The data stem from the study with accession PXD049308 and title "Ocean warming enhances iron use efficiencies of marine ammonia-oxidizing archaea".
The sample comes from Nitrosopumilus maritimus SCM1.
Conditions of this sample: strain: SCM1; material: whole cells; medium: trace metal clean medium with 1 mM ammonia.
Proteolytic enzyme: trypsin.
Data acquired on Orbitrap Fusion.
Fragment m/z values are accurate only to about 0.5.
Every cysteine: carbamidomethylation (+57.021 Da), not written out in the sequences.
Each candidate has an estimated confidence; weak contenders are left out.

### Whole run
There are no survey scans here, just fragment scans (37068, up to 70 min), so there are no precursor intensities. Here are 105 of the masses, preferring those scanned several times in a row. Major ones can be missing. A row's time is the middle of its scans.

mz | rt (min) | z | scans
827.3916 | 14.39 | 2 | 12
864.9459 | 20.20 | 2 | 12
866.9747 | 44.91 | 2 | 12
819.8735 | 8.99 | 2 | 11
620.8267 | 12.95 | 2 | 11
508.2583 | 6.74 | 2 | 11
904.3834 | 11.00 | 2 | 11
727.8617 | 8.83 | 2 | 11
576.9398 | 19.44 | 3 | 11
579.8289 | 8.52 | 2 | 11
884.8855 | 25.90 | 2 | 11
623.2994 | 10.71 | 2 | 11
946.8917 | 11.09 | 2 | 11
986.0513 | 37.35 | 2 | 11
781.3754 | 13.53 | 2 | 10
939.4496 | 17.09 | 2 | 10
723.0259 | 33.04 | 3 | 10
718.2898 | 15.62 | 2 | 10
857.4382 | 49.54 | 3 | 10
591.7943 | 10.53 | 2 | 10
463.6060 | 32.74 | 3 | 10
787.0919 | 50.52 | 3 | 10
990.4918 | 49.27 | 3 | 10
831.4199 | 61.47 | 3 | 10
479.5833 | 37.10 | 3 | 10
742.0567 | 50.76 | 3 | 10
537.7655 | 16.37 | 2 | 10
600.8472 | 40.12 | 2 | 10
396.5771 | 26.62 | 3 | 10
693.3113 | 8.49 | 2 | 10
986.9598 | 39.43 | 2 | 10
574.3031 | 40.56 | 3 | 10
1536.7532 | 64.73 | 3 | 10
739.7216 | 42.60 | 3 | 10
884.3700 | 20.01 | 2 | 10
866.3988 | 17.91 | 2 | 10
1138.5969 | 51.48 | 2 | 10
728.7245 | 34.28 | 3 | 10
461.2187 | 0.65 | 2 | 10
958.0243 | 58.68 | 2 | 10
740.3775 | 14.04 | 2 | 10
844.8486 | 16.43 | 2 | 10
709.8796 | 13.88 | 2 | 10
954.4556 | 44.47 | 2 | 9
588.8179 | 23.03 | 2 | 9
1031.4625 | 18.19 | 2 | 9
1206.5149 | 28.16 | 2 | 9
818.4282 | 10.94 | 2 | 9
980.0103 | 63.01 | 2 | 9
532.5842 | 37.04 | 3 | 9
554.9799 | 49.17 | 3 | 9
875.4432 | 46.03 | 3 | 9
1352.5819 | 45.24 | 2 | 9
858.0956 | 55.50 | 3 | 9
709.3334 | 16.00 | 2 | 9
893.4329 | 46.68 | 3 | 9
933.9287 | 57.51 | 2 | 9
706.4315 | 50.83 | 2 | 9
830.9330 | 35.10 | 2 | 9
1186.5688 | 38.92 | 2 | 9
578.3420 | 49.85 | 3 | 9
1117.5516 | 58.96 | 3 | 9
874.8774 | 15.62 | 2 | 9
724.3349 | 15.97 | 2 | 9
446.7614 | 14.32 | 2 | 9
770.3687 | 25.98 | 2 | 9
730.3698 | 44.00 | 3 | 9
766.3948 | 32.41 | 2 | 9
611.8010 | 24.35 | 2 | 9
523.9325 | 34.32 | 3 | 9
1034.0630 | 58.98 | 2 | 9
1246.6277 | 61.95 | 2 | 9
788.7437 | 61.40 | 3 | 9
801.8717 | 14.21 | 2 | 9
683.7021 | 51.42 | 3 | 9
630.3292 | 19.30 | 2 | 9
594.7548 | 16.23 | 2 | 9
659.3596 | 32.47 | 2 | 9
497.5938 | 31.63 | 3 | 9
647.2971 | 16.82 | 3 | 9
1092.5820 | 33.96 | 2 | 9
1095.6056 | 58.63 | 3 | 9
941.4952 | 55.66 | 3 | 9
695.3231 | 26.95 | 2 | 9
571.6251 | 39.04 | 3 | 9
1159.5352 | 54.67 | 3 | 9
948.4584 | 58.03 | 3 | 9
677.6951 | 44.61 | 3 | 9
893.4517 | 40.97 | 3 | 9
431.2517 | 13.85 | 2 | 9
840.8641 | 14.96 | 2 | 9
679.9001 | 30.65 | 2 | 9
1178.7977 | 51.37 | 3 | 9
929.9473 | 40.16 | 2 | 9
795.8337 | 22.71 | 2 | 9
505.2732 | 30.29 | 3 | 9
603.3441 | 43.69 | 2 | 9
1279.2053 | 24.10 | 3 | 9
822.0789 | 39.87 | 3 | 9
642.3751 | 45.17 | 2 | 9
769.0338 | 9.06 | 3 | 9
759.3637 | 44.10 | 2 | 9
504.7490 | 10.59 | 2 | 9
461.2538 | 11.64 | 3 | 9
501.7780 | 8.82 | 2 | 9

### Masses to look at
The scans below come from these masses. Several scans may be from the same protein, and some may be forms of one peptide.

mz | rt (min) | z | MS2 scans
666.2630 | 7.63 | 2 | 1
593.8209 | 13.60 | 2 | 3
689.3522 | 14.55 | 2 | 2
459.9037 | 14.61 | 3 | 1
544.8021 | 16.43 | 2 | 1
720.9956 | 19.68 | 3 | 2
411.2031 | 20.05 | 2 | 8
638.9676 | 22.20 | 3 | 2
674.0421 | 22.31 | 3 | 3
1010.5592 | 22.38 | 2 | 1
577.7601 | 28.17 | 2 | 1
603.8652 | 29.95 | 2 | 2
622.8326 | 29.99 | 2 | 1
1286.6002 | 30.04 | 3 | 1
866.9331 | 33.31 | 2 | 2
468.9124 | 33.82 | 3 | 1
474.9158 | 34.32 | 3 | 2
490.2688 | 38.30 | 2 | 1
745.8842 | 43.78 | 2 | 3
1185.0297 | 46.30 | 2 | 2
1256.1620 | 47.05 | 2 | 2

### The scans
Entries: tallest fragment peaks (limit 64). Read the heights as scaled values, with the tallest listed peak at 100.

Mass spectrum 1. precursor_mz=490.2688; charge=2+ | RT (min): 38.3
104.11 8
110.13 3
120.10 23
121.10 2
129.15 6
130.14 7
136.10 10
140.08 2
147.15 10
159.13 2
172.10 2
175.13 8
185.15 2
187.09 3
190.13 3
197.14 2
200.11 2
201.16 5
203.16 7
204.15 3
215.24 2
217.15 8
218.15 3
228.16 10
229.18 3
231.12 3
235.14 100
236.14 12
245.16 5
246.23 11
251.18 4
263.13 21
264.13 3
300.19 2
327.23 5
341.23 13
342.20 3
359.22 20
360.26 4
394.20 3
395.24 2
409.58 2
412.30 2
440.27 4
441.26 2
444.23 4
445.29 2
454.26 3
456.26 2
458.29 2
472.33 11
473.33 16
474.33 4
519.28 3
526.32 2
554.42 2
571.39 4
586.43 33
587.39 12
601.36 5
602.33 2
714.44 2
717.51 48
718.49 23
Peak labels: {"y1": 147.15, "y2": 246.23, "y4": 473.33, "y5": 586.43, "y6": 717.51, "b2": 263.13, "b3": 394.20, "y1-H2O": 129.15, "y1-NH3": 130.14, "y2-H2O": 228.16, "y3-H2O": 341.23, "y4-NH3": 456.26, "b2-H2O": 245.16, "a2": 235.14, "y3 or y6^2+": 359.22, "M immonium": 104.11, "F immonium": 120.10, "y4 iso1": 474.33, "y5 iso1": 587.39, "y6 iso1": 718.49}
Sequence: DFMLNLVK
Certainty: secure
From: Methionine synthase (Nmar_1267, A9A1I4)

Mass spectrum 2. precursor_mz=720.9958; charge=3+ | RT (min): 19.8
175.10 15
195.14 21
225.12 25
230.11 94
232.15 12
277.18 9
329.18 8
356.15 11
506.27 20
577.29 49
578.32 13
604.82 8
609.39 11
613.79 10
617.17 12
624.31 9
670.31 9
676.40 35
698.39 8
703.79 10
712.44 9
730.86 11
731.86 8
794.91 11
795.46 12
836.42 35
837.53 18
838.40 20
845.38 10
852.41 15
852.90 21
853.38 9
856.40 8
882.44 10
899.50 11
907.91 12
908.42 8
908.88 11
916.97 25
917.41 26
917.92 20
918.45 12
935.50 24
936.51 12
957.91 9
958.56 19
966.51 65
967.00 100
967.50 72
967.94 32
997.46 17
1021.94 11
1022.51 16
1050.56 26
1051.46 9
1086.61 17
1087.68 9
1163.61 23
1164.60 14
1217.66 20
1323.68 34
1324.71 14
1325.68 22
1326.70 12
Peak labels: {"y1": 175.10, "y4": 506.27, "y5": 577.29, "y6": 676.40, "y7": 836.42, "y8": 935.50, "y9": 1050.56, "y10": 1163.61, "y11": 1323.68, "y12^2+": 730.86, "y14^2+": 794.91, "y15^2+": 852.41, "y16^2+": 916.97, "y17^2+": 966.51, "b2": 230.11, "b3": 329.18, "b8": 838.40, "b11^2+": 613.79, "b12": 1325.68, "b11-H2O^2+": 604.82, "y5 iso1": 578.32, "y7 iso1": 837.53, "y8 iso1": 936.51, "y9 iso1": 1051.46, "y10 iso1": 1164.60, "y11 iso1": 1324.71, "b12 iso1": 1326.70}
Sequence: TQVEDGAHCLDVCVATTER
Certainty: secure
From: Methionine synthase (Nmar_1267, A9A1I4)

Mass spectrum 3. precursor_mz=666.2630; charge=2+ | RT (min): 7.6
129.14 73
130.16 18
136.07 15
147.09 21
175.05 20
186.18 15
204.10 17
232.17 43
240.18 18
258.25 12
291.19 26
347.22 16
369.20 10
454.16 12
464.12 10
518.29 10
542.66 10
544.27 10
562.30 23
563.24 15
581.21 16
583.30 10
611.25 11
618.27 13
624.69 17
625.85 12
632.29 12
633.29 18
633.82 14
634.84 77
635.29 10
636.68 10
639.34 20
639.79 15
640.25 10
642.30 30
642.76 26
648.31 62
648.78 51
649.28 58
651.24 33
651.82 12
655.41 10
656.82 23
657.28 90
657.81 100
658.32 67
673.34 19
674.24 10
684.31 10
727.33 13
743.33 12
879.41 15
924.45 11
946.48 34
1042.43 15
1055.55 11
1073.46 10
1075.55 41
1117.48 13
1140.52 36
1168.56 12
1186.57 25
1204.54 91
Peak labels: -
Sequence: unassigned

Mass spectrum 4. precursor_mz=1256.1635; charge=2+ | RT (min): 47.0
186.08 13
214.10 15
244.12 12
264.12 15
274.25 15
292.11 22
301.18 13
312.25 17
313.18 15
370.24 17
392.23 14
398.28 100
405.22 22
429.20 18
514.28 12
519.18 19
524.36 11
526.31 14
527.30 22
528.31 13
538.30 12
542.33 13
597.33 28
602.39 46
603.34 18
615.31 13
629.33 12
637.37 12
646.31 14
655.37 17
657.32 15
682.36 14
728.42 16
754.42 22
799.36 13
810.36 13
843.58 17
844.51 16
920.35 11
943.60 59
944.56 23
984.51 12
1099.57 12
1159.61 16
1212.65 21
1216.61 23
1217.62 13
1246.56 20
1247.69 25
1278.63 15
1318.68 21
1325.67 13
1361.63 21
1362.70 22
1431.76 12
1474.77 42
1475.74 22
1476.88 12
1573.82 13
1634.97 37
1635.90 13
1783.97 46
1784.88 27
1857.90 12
Peak labels: {"y5": 519.18, "y9": 943.60, "y11": 1159.61, "y12": 1246.56, "y13": 1361.63, "y14": 1474.77, "y15": 1573.82, "y17": 1783.97, "y21^2+": 1099.57, "b5": 542.33, "b6": 657.32, "b7": 728.42, "y6-NH3": 615.31, "b5-H2O": 524.36, "a5": 514.28, "a6": 629.33, "y9 iso1": 944.56, "y13 iso1": 1362.70, "y14 iso1": 1475.74, "y17 iso1": 1784.88}
Sequence: LSLEVDAPLVIDSTDPDVIDASVK
Certainty: secure
From: Methionine synthase (Nmar_1267, A9A1I4)

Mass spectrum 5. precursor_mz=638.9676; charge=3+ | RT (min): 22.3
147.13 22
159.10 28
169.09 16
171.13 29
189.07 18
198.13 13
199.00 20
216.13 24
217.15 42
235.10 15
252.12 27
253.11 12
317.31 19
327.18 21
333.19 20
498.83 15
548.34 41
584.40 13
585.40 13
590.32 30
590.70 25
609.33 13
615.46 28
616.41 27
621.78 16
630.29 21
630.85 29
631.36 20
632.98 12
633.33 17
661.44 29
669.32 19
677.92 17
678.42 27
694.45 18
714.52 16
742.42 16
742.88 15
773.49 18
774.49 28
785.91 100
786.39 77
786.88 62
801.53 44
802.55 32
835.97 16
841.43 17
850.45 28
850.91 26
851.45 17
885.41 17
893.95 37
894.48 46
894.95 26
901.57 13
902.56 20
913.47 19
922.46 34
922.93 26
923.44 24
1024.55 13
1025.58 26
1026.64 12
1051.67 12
Peak labels: {"y1": 147.13, "y2": 333.19, "y4": 548.34, "y5": 661.44, "y6": 774.49, "y7": 902.56, "y11^2+": 677.92, "y12^2+": 742.42, "y13^2+": 785.91, "y14^2+": 850.45, "y15^2+": 893.95, "y16^2+": 922.46, "b3": 216.13, "b3-H2O": 198.13, "b4-H2O": 327.18, "W immonium": 159.10}
Sequence: AGSESEADHEQLLSQWK
Certainty: secure
From: Methionine synthase (Nmar_1267, A9A1I4)

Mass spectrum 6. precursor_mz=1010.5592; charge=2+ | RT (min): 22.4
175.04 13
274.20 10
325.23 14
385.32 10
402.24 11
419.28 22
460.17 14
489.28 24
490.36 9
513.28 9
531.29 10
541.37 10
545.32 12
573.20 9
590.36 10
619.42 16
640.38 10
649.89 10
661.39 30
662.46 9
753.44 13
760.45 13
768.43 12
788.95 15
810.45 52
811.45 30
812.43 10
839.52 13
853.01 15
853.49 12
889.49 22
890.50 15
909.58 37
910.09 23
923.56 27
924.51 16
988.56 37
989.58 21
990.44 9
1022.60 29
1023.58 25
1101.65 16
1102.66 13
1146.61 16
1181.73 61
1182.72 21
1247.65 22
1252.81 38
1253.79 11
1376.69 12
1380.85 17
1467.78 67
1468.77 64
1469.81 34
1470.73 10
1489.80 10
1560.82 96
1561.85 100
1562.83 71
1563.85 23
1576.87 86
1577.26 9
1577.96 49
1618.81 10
Peak labels: {"y3": 385.32, "y11": 1181.73, "y12": 1252.81, "y13": 1380.85, "y15": 1576.87, "y15^2+": 788.95, "y16^2+": 853.01, "y17^2+": 909.58, "b5": 541.37, "b6": 640.38, "b7": 768.43, "b8": 839.52, "b18^2+": 923.56, "b15-NH3": 1489.80, "b16-NH3": 1618.81, "a5": 513.28, "y1 or a2": 175.04, "y11 iso1": 1182.72, "y12 iso1": 1253.79}
Sequence: SDIKPVQAPTPTTIGEPIR
Certainty: secure
From: Methionine synthase (Nmar_1267, A9A1I4)

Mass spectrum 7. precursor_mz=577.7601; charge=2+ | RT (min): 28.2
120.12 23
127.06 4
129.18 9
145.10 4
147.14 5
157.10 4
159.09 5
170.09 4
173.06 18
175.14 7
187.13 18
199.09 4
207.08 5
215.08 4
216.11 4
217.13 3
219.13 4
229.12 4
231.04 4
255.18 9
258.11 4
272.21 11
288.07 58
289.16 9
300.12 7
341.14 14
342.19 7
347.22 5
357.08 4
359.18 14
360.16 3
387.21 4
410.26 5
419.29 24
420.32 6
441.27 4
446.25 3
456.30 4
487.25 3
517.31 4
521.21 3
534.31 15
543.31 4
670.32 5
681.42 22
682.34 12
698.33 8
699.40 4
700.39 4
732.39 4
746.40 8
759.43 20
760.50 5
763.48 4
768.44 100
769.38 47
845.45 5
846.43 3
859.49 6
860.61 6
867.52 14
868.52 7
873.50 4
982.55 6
Peak labels: {"y1": 175.14, "y2": 272.21, "y3": 419.29, "y4": 534.31, "y5": 681.42, "y5^2+": 341.14, "y6": 768.44, "y7": 867.52, "y8": 982.55, "b2": 173.06, "b3": 288.07, "b4": 387.21, "y1-H2O": 157.10, "y2-NH3": 255.18, "y4-NH3": 517.31, "b5-H2O": 456.30, "a2": 145.10, "a4": 359.18, "a5": 446.25, "F immonium": 120.12, "y3 iso1": 420.32, "y5 iso1": 682.34, "y6 iso1": 769.38, "y7 iso1": 868.52}
Sequence: GDDVSFDFPR
Certainty: secure
From: Methionine synthase (Nmar_1267, A9A1I4)

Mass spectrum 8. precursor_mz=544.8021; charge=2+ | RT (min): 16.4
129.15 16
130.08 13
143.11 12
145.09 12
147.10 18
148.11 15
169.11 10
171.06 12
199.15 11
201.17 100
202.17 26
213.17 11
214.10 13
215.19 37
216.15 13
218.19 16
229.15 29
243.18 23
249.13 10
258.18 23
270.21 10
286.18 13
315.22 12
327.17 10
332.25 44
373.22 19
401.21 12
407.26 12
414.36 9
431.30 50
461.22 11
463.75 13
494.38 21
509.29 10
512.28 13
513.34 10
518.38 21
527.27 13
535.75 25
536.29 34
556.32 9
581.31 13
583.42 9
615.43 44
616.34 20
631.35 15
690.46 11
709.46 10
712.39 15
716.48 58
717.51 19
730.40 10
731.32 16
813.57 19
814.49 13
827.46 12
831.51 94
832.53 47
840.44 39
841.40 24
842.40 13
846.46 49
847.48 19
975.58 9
Peak labels: {"y1": 147.10, "y2": 218.19, "y3": 332.25, "y4": 431.30, "y6": 615.43, "y7": 716.48, "y8": 831.51, "b2": 145.09, "b3": 258.18, "b4": 373.22, "y1-H2O": 129.15, "y2-NH3": 201.17, "y3-NH3": 315.22, "b6-H2O": 527.27, "precursor-H2O^2+": 536.29, "y6 iso1": 616.34, "y7 iso1": 717.51, "y8 iso1": 832.53}
Sequence: SGLDTAIVNAK
Certainty: secure
From: Methionine synthase (Nmar_1267, A9A1I4)

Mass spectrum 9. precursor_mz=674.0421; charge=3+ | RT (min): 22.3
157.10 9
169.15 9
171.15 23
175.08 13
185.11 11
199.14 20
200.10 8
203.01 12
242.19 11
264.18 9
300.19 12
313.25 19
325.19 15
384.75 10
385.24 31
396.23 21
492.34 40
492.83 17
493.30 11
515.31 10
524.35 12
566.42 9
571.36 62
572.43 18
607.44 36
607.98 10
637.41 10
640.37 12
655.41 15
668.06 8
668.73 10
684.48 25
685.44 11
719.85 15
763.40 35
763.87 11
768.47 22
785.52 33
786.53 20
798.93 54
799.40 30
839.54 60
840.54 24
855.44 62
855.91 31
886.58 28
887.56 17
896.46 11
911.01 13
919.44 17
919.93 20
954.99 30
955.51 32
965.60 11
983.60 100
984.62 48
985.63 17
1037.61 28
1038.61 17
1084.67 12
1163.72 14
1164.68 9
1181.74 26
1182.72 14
The same neutral mass as scan 6, at another charge and at about the same time. Recurring here: that scan's b6, b7, b8, y3 and y11.
Peak labels: {"y3": 385.24, "y5": 571.36, "y6": 684.48, "y7": 785.52, "y8": 886.58, "y9": 983.60, "y9^2+": 492.34, "y10": 1084.67, "y11": 1181.74, "b2": 203.01, "b6": 640.37, "b7": 768.47, "b7^2+": 384.75, "b8": 839.54, "b10": 1037.61, "y9-H2O": 965.60, "y11-H2O": 1163.72, "b2-H2O": 185.11, "b5-NH3": 524.35, "y1 or a2": 175.08, "precursor-H2O^3+": 668.06, "y5 iso1": 572.43, "y6 iso1": 685.44, "y7 iso1": 786.53, "b8 iso1": 840.54, "y8 iso1": 887.56, "y9 iso1": 984.62, "b10 iso1": 1038.61, "y11-H2O iso1": 1164.68, "y11 iso1": 1182.72}
Sequence: SDIKPVQAPTPTTIGEPIR
Certainty: secure
From: Methionine synthase (Nmar_1267, A9A1I4)

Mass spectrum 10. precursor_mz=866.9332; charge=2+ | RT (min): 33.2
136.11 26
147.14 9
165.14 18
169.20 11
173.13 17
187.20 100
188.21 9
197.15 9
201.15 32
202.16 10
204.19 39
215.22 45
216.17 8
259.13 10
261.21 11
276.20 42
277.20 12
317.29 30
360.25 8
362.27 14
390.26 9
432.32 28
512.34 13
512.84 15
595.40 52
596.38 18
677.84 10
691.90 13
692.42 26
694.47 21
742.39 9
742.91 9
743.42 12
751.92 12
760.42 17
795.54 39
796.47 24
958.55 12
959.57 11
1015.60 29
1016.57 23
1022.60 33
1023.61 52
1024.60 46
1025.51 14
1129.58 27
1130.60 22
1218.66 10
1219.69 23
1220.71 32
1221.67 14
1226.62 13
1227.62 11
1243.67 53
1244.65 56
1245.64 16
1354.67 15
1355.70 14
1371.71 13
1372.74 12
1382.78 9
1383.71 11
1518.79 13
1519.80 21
Peak labels: {"y1": 147.14, "y2": 204.19, "y3": 317.29, "y4": 432.32, "y5": 595.40, "y6": 694.47, "y7": 795.54, "y8": 958.55, "y9": 1015.60, "y10": 1129.58, "y11": 1243.67, "y12": 1371.71, "y13": 1518.79, "b2": 215.22, "b3": 362.27, "y11-NH3": 1226.62, "y12-NH3": 1354.67, "b2-H2O": 197.15, "a2": 187.20, "Y immonium": 136.11, "y5 iso1": 596.38, "y7 iso1": 796.47, "y9 iso1": 1016.57, "y10 iso1": 1130.60, "y11-NH3 iso1": 1227.62, "y12-NH3 iso1": 1355.70, "y12 iso1": 1372.74}
Sequence: TIFQNNGYTVYDLGK
Certainty: secure
From: Methionine synthase (Nmar_1267, A9A1I4)

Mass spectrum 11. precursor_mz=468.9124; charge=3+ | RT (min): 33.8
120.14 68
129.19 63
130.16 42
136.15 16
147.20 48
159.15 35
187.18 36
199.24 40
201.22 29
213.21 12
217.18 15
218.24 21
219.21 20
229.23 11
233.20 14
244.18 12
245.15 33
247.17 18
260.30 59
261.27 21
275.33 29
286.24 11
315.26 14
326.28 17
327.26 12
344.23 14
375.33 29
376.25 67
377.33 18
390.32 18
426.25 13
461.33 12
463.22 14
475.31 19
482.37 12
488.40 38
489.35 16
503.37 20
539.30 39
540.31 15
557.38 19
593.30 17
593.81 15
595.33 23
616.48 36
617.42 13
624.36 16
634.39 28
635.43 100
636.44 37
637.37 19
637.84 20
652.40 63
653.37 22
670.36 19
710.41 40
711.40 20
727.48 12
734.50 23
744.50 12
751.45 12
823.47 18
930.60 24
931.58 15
Peak labels: {"y1": 147.20, "y2": 275.33, "y3": 390.32, "y4": 503.37, "y5": 616.48, "y6": 744.50, "y7": 930.60, "b2": 247.17, "b3": 376.25, "b4": 475.31, "y1-H2O": 129.19, "y6-NH3": 727.48, "precursor-H2O^3+": 463.22, "W immonium": 159.15, "b3 iso1": 377.33, "y5 iso1": 617.42, "y7 iso1": 931.58}
Sequence: MDEVWQLIDKK
Certainty: secure
From: Methionine synthase (Nmar_1267, A9A1I4)

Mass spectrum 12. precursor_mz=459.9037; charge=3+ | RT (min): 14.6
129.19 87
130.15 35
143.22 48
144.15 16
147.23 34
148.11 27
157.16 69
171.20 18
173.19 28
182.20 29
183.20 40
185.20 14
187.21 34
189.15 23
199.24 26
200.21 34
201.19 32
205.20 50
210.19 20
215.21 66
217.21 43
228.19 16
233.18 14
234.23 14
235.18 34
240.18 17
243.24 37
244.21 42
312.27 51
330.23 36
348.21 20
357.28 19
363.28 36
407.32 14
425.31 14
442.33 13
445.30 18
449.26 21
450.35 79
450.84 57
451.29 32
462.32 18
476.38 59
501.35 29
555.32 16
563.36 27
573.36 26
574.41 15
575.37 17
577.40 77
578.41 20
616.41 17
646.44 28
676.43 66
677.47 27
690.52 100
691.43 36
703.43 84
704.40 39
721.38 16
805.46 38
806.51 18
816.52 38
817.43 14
Peak labels: {"y1": 147.23, "y2": 244.21, "y4": 501.35, "y5": 616.41, "y6": 703.43, "y7": 816.52, "y10^2+": 573.36, "b2": 233.18, "b3": 348.21, "b4": 449.26, "y1-H2O": 129.19, "a2": 205.20, "y6 iso1": 704.40, "y7 iso1": 817.43}
Sequence: TMDTLISDEKPK
Certainty: secure
From: Methionine synthase (Nmar_1267, A9A1I4)

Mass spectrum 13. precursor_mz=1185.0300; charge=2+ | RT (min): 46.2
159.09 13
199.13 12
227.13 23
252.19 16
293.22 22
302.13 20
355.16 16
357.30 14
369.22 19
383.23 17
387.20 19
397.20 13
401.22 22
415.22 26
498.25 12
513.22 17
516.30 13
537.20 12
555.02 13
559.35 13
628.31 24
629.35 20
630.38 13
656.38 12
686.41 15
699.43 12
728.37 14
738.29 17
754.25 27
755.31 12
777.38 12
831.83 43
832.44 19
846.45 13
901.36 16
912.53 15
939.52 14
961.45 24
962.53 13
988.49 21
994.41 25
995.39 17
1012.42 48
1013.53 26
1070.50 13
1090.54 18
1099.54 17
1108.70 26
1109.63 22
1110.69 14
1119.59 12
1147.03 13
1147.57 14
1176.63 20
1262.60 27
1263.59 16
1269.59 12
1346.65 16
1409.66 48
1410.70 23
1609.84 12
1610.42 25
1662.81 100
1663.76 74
Peak labels: {"y8": 939.52, "y9": 1099.54, "y10": 1262.60, "y11": 1409.66, "y14": 1662.81, "y14^2+": 831.83, "b3": 302.13, "b4": 415.22, "b2-H2O": 227.13, "b4-H2O": 397.20, "a4": 387.20, "y10 iso1": 1263.59, "y11 iso1": 1410.70, "y14 iso1": 1663.76}
Sequence: EDGIYEPGVFYCNTMFEGLK
Certainty: probable
From: Methionine synthase (Nmar_1267, A9A1I4)

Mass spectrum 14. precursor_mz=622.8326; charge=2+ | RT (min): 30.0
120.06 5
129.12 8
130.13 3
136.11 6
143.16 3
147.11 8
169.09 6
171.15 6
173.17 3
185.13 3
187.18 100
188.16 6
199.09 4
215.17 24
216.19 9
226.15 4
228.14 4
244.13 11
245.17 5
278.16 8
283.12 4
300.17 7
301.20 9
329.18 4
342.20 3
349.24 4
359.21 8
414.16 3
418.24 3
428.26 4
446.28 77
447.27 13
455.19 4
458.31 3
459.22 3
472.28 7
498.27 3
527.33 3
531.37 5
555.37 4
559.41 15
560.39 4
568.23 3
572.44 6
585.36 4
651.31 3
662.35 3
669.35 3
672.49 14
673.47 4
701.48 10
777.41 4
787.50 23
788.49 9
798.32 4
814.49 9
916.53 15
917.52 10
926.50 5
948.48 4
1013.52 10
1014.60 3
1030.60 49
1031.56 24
Peak labels: {"y1": 147.11, "y2": 278.16, "y3": 349.24, "y4": 446.28, "y5": 559.41, "y6": 672.49, "y7": 787.50, "y8": 916.53, "y9": 1030.60, "y10^2+": 572.44, "b2": 215.17, "b3": 329.18, "b4": 458.31, "y1-H2O": 129.12, "y4-H2O": 428.26, "y9-NH3": 1013.52, "b5-H2O": 555.37, "b6-NH3": 669.35, "a2": 187.18, "a3": 301.20, "y4 iso1": 447.27, "y5 iso1": 560.39, "y6 iso1": 673.47, "y7 iso1": 788.49, "y8 iso1": 917.52, "y9-NH3 iso1": 1014.60, "y9 iso1": 1031.56}
Sequence: TLNEDLLPAMK
Certainty: secure
From: Methionine synthase (Nmar_1267, A9A1I4)

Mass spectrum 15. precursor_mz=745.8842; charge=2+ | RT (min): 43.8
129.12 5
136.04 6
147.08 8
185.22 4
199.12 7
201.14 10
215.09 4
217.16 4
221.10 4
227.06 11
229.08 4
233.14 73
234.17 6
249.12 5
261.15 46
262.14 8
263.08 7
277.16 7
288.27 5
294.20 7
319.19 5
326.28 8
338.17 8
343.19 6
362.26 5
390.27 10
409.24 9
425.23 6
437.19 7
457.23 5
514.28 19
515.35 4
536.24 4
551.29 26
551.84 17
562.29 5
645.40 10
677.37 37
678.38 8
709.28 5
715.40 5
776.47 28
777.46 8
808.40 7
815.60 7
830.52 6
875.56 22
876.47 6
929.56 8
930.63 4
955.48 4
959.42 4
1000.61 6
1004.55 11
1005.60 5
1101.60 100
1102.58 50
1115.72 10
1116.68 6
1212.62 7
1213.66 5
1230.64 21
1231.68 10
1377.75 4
Peak labels: {"y1": 147.08, "y2": 294.20, "y3": 457.23, "y4": 514.28, "y5": 677.37, "y6": 776.47, "y7": 875.56, "y8": 1004.55, "y9": 1101.60, "y9^2+": 551.29, "y10": 1230.64, "y11": 1377.75, "b2": 261.15, "b3": 390.27, "b6": 715.40, "y1-H2O": 129.12, "y2-NH3": 277.16, "y10-H2O": 1212.62, "a2": 233.14, "a3": 362.26, "Y immonium": 136.04, "y4 iso1": 515.35, "y5 iso1": 678.38, "y6 iso1": 777.46, "y7 iso1": 876.47, "y8 iso1": 1005.60, "y9 iso1": 1102.58, "y10 iso1": 1231.68}
Sequence: LFEPEVVYGYFK
Certainty: secure
From: Methionine synthase (Nmar_1267, A9A1I4)

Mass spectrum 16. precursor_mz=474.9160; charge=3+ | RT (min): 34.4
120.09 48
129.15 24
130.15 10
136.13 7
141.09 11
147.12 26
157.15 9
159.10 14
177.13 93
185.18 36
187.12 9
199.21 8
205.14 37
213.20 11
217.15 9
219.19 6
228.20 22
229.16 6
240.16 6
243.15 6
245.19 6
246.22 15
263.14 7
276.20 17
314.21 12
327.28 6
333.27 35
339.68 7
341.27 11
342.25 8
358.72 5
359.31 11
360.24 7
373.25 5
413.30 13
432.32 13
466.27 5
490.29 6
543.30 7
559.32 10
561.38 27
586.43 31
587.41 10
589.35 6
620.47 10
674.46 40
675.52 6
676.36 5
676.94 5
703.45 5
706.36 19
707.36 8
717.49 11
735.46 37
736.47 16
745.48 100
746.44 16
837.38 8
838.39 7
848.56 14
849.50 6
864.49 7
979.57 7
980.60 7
Relative to scan 1, the neutral mass is about 443.20 Da heavier. Shared peaks include scan 1's y1, y2, y5 and y6. Shifted by that mass: that scan's b2 to 706.36 (b6 here), b3 to 837.38 (b7 here).
Peak labels: {"y1": 147.12, "y2": 246.22, "y3": 359.31, "y5": 586.43, "y6": 717.49, "y7": 864.49, "y8": 979.57, "y8^2+": 490.29, "y10^3+": 413.30, "b2": 187.12, "b5": 559.32, "b6": 706.36, "b7": 837.38, "b10^2+": 589.35, "y1-H2O": 129.15, "y2-H2O": 228.20, "y3-H2O": 341.27, "a2": 159.10, "F immonium": 120.09, "y5 iso1": 587.41, "b6 iso1": 707.36}
Sequence: ADEKDFMLNLVK
Certainty: secure
From: Methionine synthase (Nmar_1267, A9A1I4)

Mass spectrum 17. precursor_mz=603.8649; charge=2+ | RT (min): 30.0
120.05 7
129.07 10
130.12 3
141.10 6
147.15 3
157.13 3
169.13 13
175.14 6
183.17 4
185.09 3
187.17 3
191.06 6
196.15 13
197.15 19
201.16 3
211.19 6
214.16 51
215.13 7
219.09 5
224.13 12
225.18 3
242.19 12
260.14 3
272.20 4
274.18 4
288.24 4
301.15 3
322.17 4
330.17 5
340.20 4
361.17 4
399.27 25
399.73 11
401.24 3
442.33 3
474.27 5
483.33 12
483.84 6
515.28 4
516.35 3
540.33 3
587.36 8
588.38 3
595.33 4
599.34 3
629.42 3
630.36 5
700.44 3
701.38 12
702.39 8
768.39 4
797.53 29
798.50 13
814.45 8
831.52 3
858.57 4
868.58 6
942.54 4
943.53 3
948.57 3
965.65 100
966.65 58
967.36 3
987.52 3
Peak labels: {"y1": 175.14, "y3": 361.17, "y4": 474.27, "y5": 587.36, "y6": 700.44, "y7": 797.53, "y7^2+": 399.27, "y8": 868.58, "y9": 965.65, "y9^2+": 483.33, "b2": 242.19, "y1-H2O": 157.13, "y9-NH3": 948.57, "b2-H2O": 224.13, "b3-NH3": 322.17, "a2": 214.16, "y5 iso1": 588.38, "y7 iso1": 798.50, "y9 iso1": 966.65}
Sequence: QIPAPLIIGER
Certainty: secure
From: Methionine synthase (Nmar_1267, A9A1I4)

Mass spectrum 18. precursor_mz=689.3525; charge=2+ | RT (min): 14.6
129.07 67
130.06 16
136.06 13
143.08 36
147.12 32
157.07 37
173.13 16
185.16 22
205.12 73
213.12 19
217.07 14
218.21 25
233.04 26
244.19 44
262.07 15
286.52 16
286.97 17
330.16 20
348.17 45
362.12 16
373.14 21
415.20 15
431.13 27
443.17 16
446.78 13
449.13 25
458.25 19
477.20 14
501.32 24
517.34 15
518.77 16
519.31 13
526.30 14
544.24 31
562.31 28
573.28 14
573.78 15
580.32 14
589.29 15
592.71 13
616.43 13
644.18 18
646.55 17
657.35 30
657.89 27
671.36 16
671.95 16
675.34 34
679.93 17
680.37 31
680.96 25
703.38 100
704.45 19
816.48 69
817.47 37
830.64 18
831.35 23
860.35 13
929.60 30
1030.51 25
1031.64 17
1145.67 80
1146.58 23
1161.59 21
The same neutral mass as scan 12, in a different charge state and at about the same time. Recurring here: scan 12's b4, y1, y2, y4, y5, y6, y7 and y10^2+.
Peak labels: {"y1": 147.12, "y2": 244.19, "y4": 501.32, "y5": 616.43, "y6": 703.38, "y7": 816.48, "y8": 929.60, "y9": 1030.51, "y10": 1145.67, "y10^2+": 573.28, "b2": 233.04, "b3": 348.17, "b4": 449.13, "b5": 562.31, "b6": 675.34, "y1-H2O": 129.07, "b3-H2O": 330.16, "b4-H2O": 431.13, "b5-H2O": 544.24, "b6-H2O": 657.35, "a2": 205.12, "precursor-H2O^2+": 680.37, "y6 iso1": 704.45, "y7 iso1": 817.47, "y9 iso1": 1031.64, "y10 iso1": 1146.58}
Sequence: TMDTLISDEKPK
Certainty: secure
From: Methionine synthase (Nmar_1267, A9A1I4)

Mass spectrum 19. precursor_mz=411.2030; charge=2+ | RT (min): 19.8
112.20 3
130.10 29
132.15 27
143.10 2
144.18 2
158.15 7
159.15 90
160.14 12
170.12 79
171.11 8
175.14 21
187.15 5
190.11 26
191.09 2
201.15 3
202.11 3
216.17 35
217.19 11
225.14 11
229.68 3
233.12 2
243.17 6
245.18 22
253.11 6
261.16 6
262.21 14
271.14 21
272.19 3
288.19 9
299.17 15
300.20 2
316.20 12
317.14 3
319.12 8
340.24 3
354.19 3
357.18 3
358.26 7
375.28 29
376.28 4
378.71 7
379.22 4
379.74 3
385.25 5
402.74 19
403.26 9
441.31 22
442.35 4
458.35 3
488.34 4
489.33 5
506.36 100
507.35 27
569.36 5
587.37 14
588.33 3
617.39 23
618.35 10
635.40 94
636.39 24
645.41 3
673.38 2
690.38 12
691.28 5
Peak labels: {"y5": 506.36, "b3": 316.20, "b4": 403.26, "y1-NH3": 130.10, "y2-NH3": 187.15, "y5-H2O": 488.34, "y5-NH3": 489.33, "b4-H2O": 385.25, "a3": 288.19, "y5 iso1": 507.35}
Sequence: EEGSSKGK
Certainty: uncertain
Alternatives: EGESSKGK [outside chance]
From: Methionine synthase (Nmar_1267, A9A1I4), if the peptide is right

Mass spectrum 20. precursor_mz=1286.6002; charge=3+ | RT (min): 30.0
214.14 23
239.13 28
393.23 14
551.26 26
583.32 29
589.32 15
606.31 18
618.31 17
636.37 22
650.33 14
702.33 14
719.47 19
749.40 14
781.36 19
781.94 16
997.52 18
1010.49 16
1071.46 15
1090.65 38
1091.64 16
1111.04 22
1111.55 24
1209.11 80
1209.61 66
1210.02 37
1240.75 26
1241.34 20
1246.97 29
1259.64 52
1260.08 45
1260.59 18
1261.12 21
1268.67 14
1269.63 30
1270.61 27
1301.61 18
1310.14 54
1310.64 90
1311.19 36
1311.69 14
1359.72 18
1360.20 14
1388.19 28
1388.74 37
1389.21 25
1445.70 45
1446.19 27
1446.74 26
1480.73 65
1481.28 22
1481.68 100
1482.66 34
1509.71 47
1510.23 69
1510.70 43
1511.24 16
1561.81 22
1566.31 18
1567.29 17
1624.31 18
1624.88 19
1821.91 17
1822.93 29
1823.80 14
Peak labels: {"y12": 1359.72, "b10-H2O": 1090.65, "b17-H2O": 1821.91, "b24-H2O^2+": 1241.34, "a5": 551.26, "b10-H2O iso1": 1091.64}
Sequence: DCTTTLFAVVDTSDVTLASGETVDITYTFNLQSDGT
Certainty: uncertain
From: Uncharacterized protein (Nmar_0459, A9A169), if the peptide is right

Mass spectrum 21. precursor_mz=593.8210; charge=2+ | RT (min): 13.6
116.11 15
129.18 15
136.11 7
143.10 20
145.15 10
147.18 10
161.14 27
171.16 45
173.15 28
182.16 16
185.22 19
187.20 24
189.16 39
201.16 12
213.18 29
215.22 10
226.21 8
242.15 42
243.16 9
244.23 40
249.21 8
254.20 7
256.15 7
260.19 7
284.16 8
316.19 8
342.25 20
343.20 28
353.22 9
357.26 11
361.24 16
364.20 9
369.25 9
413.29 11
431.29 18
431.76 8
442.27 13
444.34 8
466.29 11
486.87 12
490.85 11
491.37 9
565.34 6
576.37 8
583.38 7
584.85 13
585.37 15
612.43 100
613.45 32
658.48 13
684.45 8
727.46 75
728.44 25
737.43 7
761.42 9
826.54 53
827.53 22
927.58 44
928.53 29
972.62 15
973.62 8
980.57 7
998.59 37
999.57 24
Peak labels: {"y1": 147.18, "y2": 244.23, "y3": 357.26, "y4": 444.34, "y6": 612.43, "y7": 727.46, "y8": 826.54, "y9": 927.58, "y10": 998.59, "b2": 189.16, "b3": 260.19, "b4": 361.24, "y1-H2O": 129.18, "y2-H2O": 226.21, "y10-H2O": 980.57, "b2-H2O": 171.16, "b3-H2O": 242.15, "b4-H2O": 343.20, "b5-H2O": 442.27, "a2": 161.14, "precursor-H2O^2+": 584.85, "y6 iso1": 613.45, "y7 iso1": 728.44, "y8 iso1": 827.53, "y9 iso1": 928.53, "y10 iso1": 999.57}
Sequence: STATVDPASLPK
Certainty: secure
From: Methionine synthase (Nmar_1267, A9A1I4)

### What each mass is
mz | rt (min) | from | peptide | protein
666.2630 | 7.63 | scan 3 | not assigned | -
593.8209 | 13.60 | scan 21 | STATVDPASLPK | Methionine synthase (A9A1I4)
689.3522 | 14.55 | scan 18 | TMDTLISDEKPK | Methionine synthase (A9A1I4)
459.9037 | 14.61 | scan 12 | TMDTLISDEKPK | Methionine synthase (A9A1I4)
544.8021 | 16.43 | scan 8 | SGLDTAIVNAK | Methionine synthase (A9A1I4)
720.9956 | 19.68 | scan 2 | TQVEDGAHCLDVCVATTER | Methionine synthase (A9A1I4)
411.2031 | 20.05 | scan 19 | EEGSSKGK (uncertain) | Methionine synthase (A9A1I4), if the peptide is right
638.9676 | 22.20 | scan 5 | AGSESEADHEQLLSQWK | Methionine synthase (A9A1I4)
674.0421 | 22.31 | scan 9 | SDIKPVQAPTPTTIGEPIR | Methionine synthase (A9A1I4)
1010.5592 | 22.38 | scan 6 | SDIKPVQAPTPTTIGEPIR | Methionine synthase (A9A1I4)
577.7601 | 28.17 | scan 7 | GDDVSFDFPR | Methionine synthase (A9A1I4)
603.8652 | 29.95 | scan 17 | QIPAPLIIGER | Methionine synthase (A9A1I4)
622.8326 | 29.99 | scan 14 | TLNEDLLPAMK | Methionine synthase (A9A1I4)
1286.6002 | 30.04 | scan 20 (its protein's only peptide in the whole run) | DCTTTLFAVVDTSDVTLASGETVDITYTFNLQSDGT (uncertain) | Uncharacterized protein (A9A169), if the peptide is right (rests on one peptide)
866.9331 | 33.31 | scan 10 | TIFQNNGYTVYDLGK | Methionine synthase (A9A1I4)
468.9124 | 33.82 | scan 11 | MDEVWQLIDKK | Methionine synthase (A9A1I4)
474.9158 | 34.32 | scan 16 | ADEKDFMLNLVK | Methionine synthase (A9A1I4)
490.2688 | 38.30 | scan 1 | DFMLNLVK | Methionine synthase (A9A1I4)
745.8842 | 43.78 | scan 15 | LFEPEVVYGYFK | Methionine synthase (A9A1I4)
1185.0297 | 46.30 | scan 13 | EDGIYEPGVFYCNTMFEGLK | Methionine synthase (A9A1I4)
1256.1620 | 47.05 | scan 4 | LSLEVDAPLVIDSTDPDVIDASVK | Methionine synthase (A9A1I4)

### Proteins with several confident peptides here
- Scans 1, 2, 4, 5, 6, 7, 8, 9, 10, 11, 12, 13, 14, 15, 16, 17, 18 and 21: 16 peptides of Methionine synthase (Nmar_1267, A9A1I4). These scans cover residues 17-27, 54-84, 86-109, 250-260, 374-384, 448-462, 528-559, 575-605, 613-623, 636-652, 660-671 and 686-695 of its 832 residues. Scan 19 may belong here too.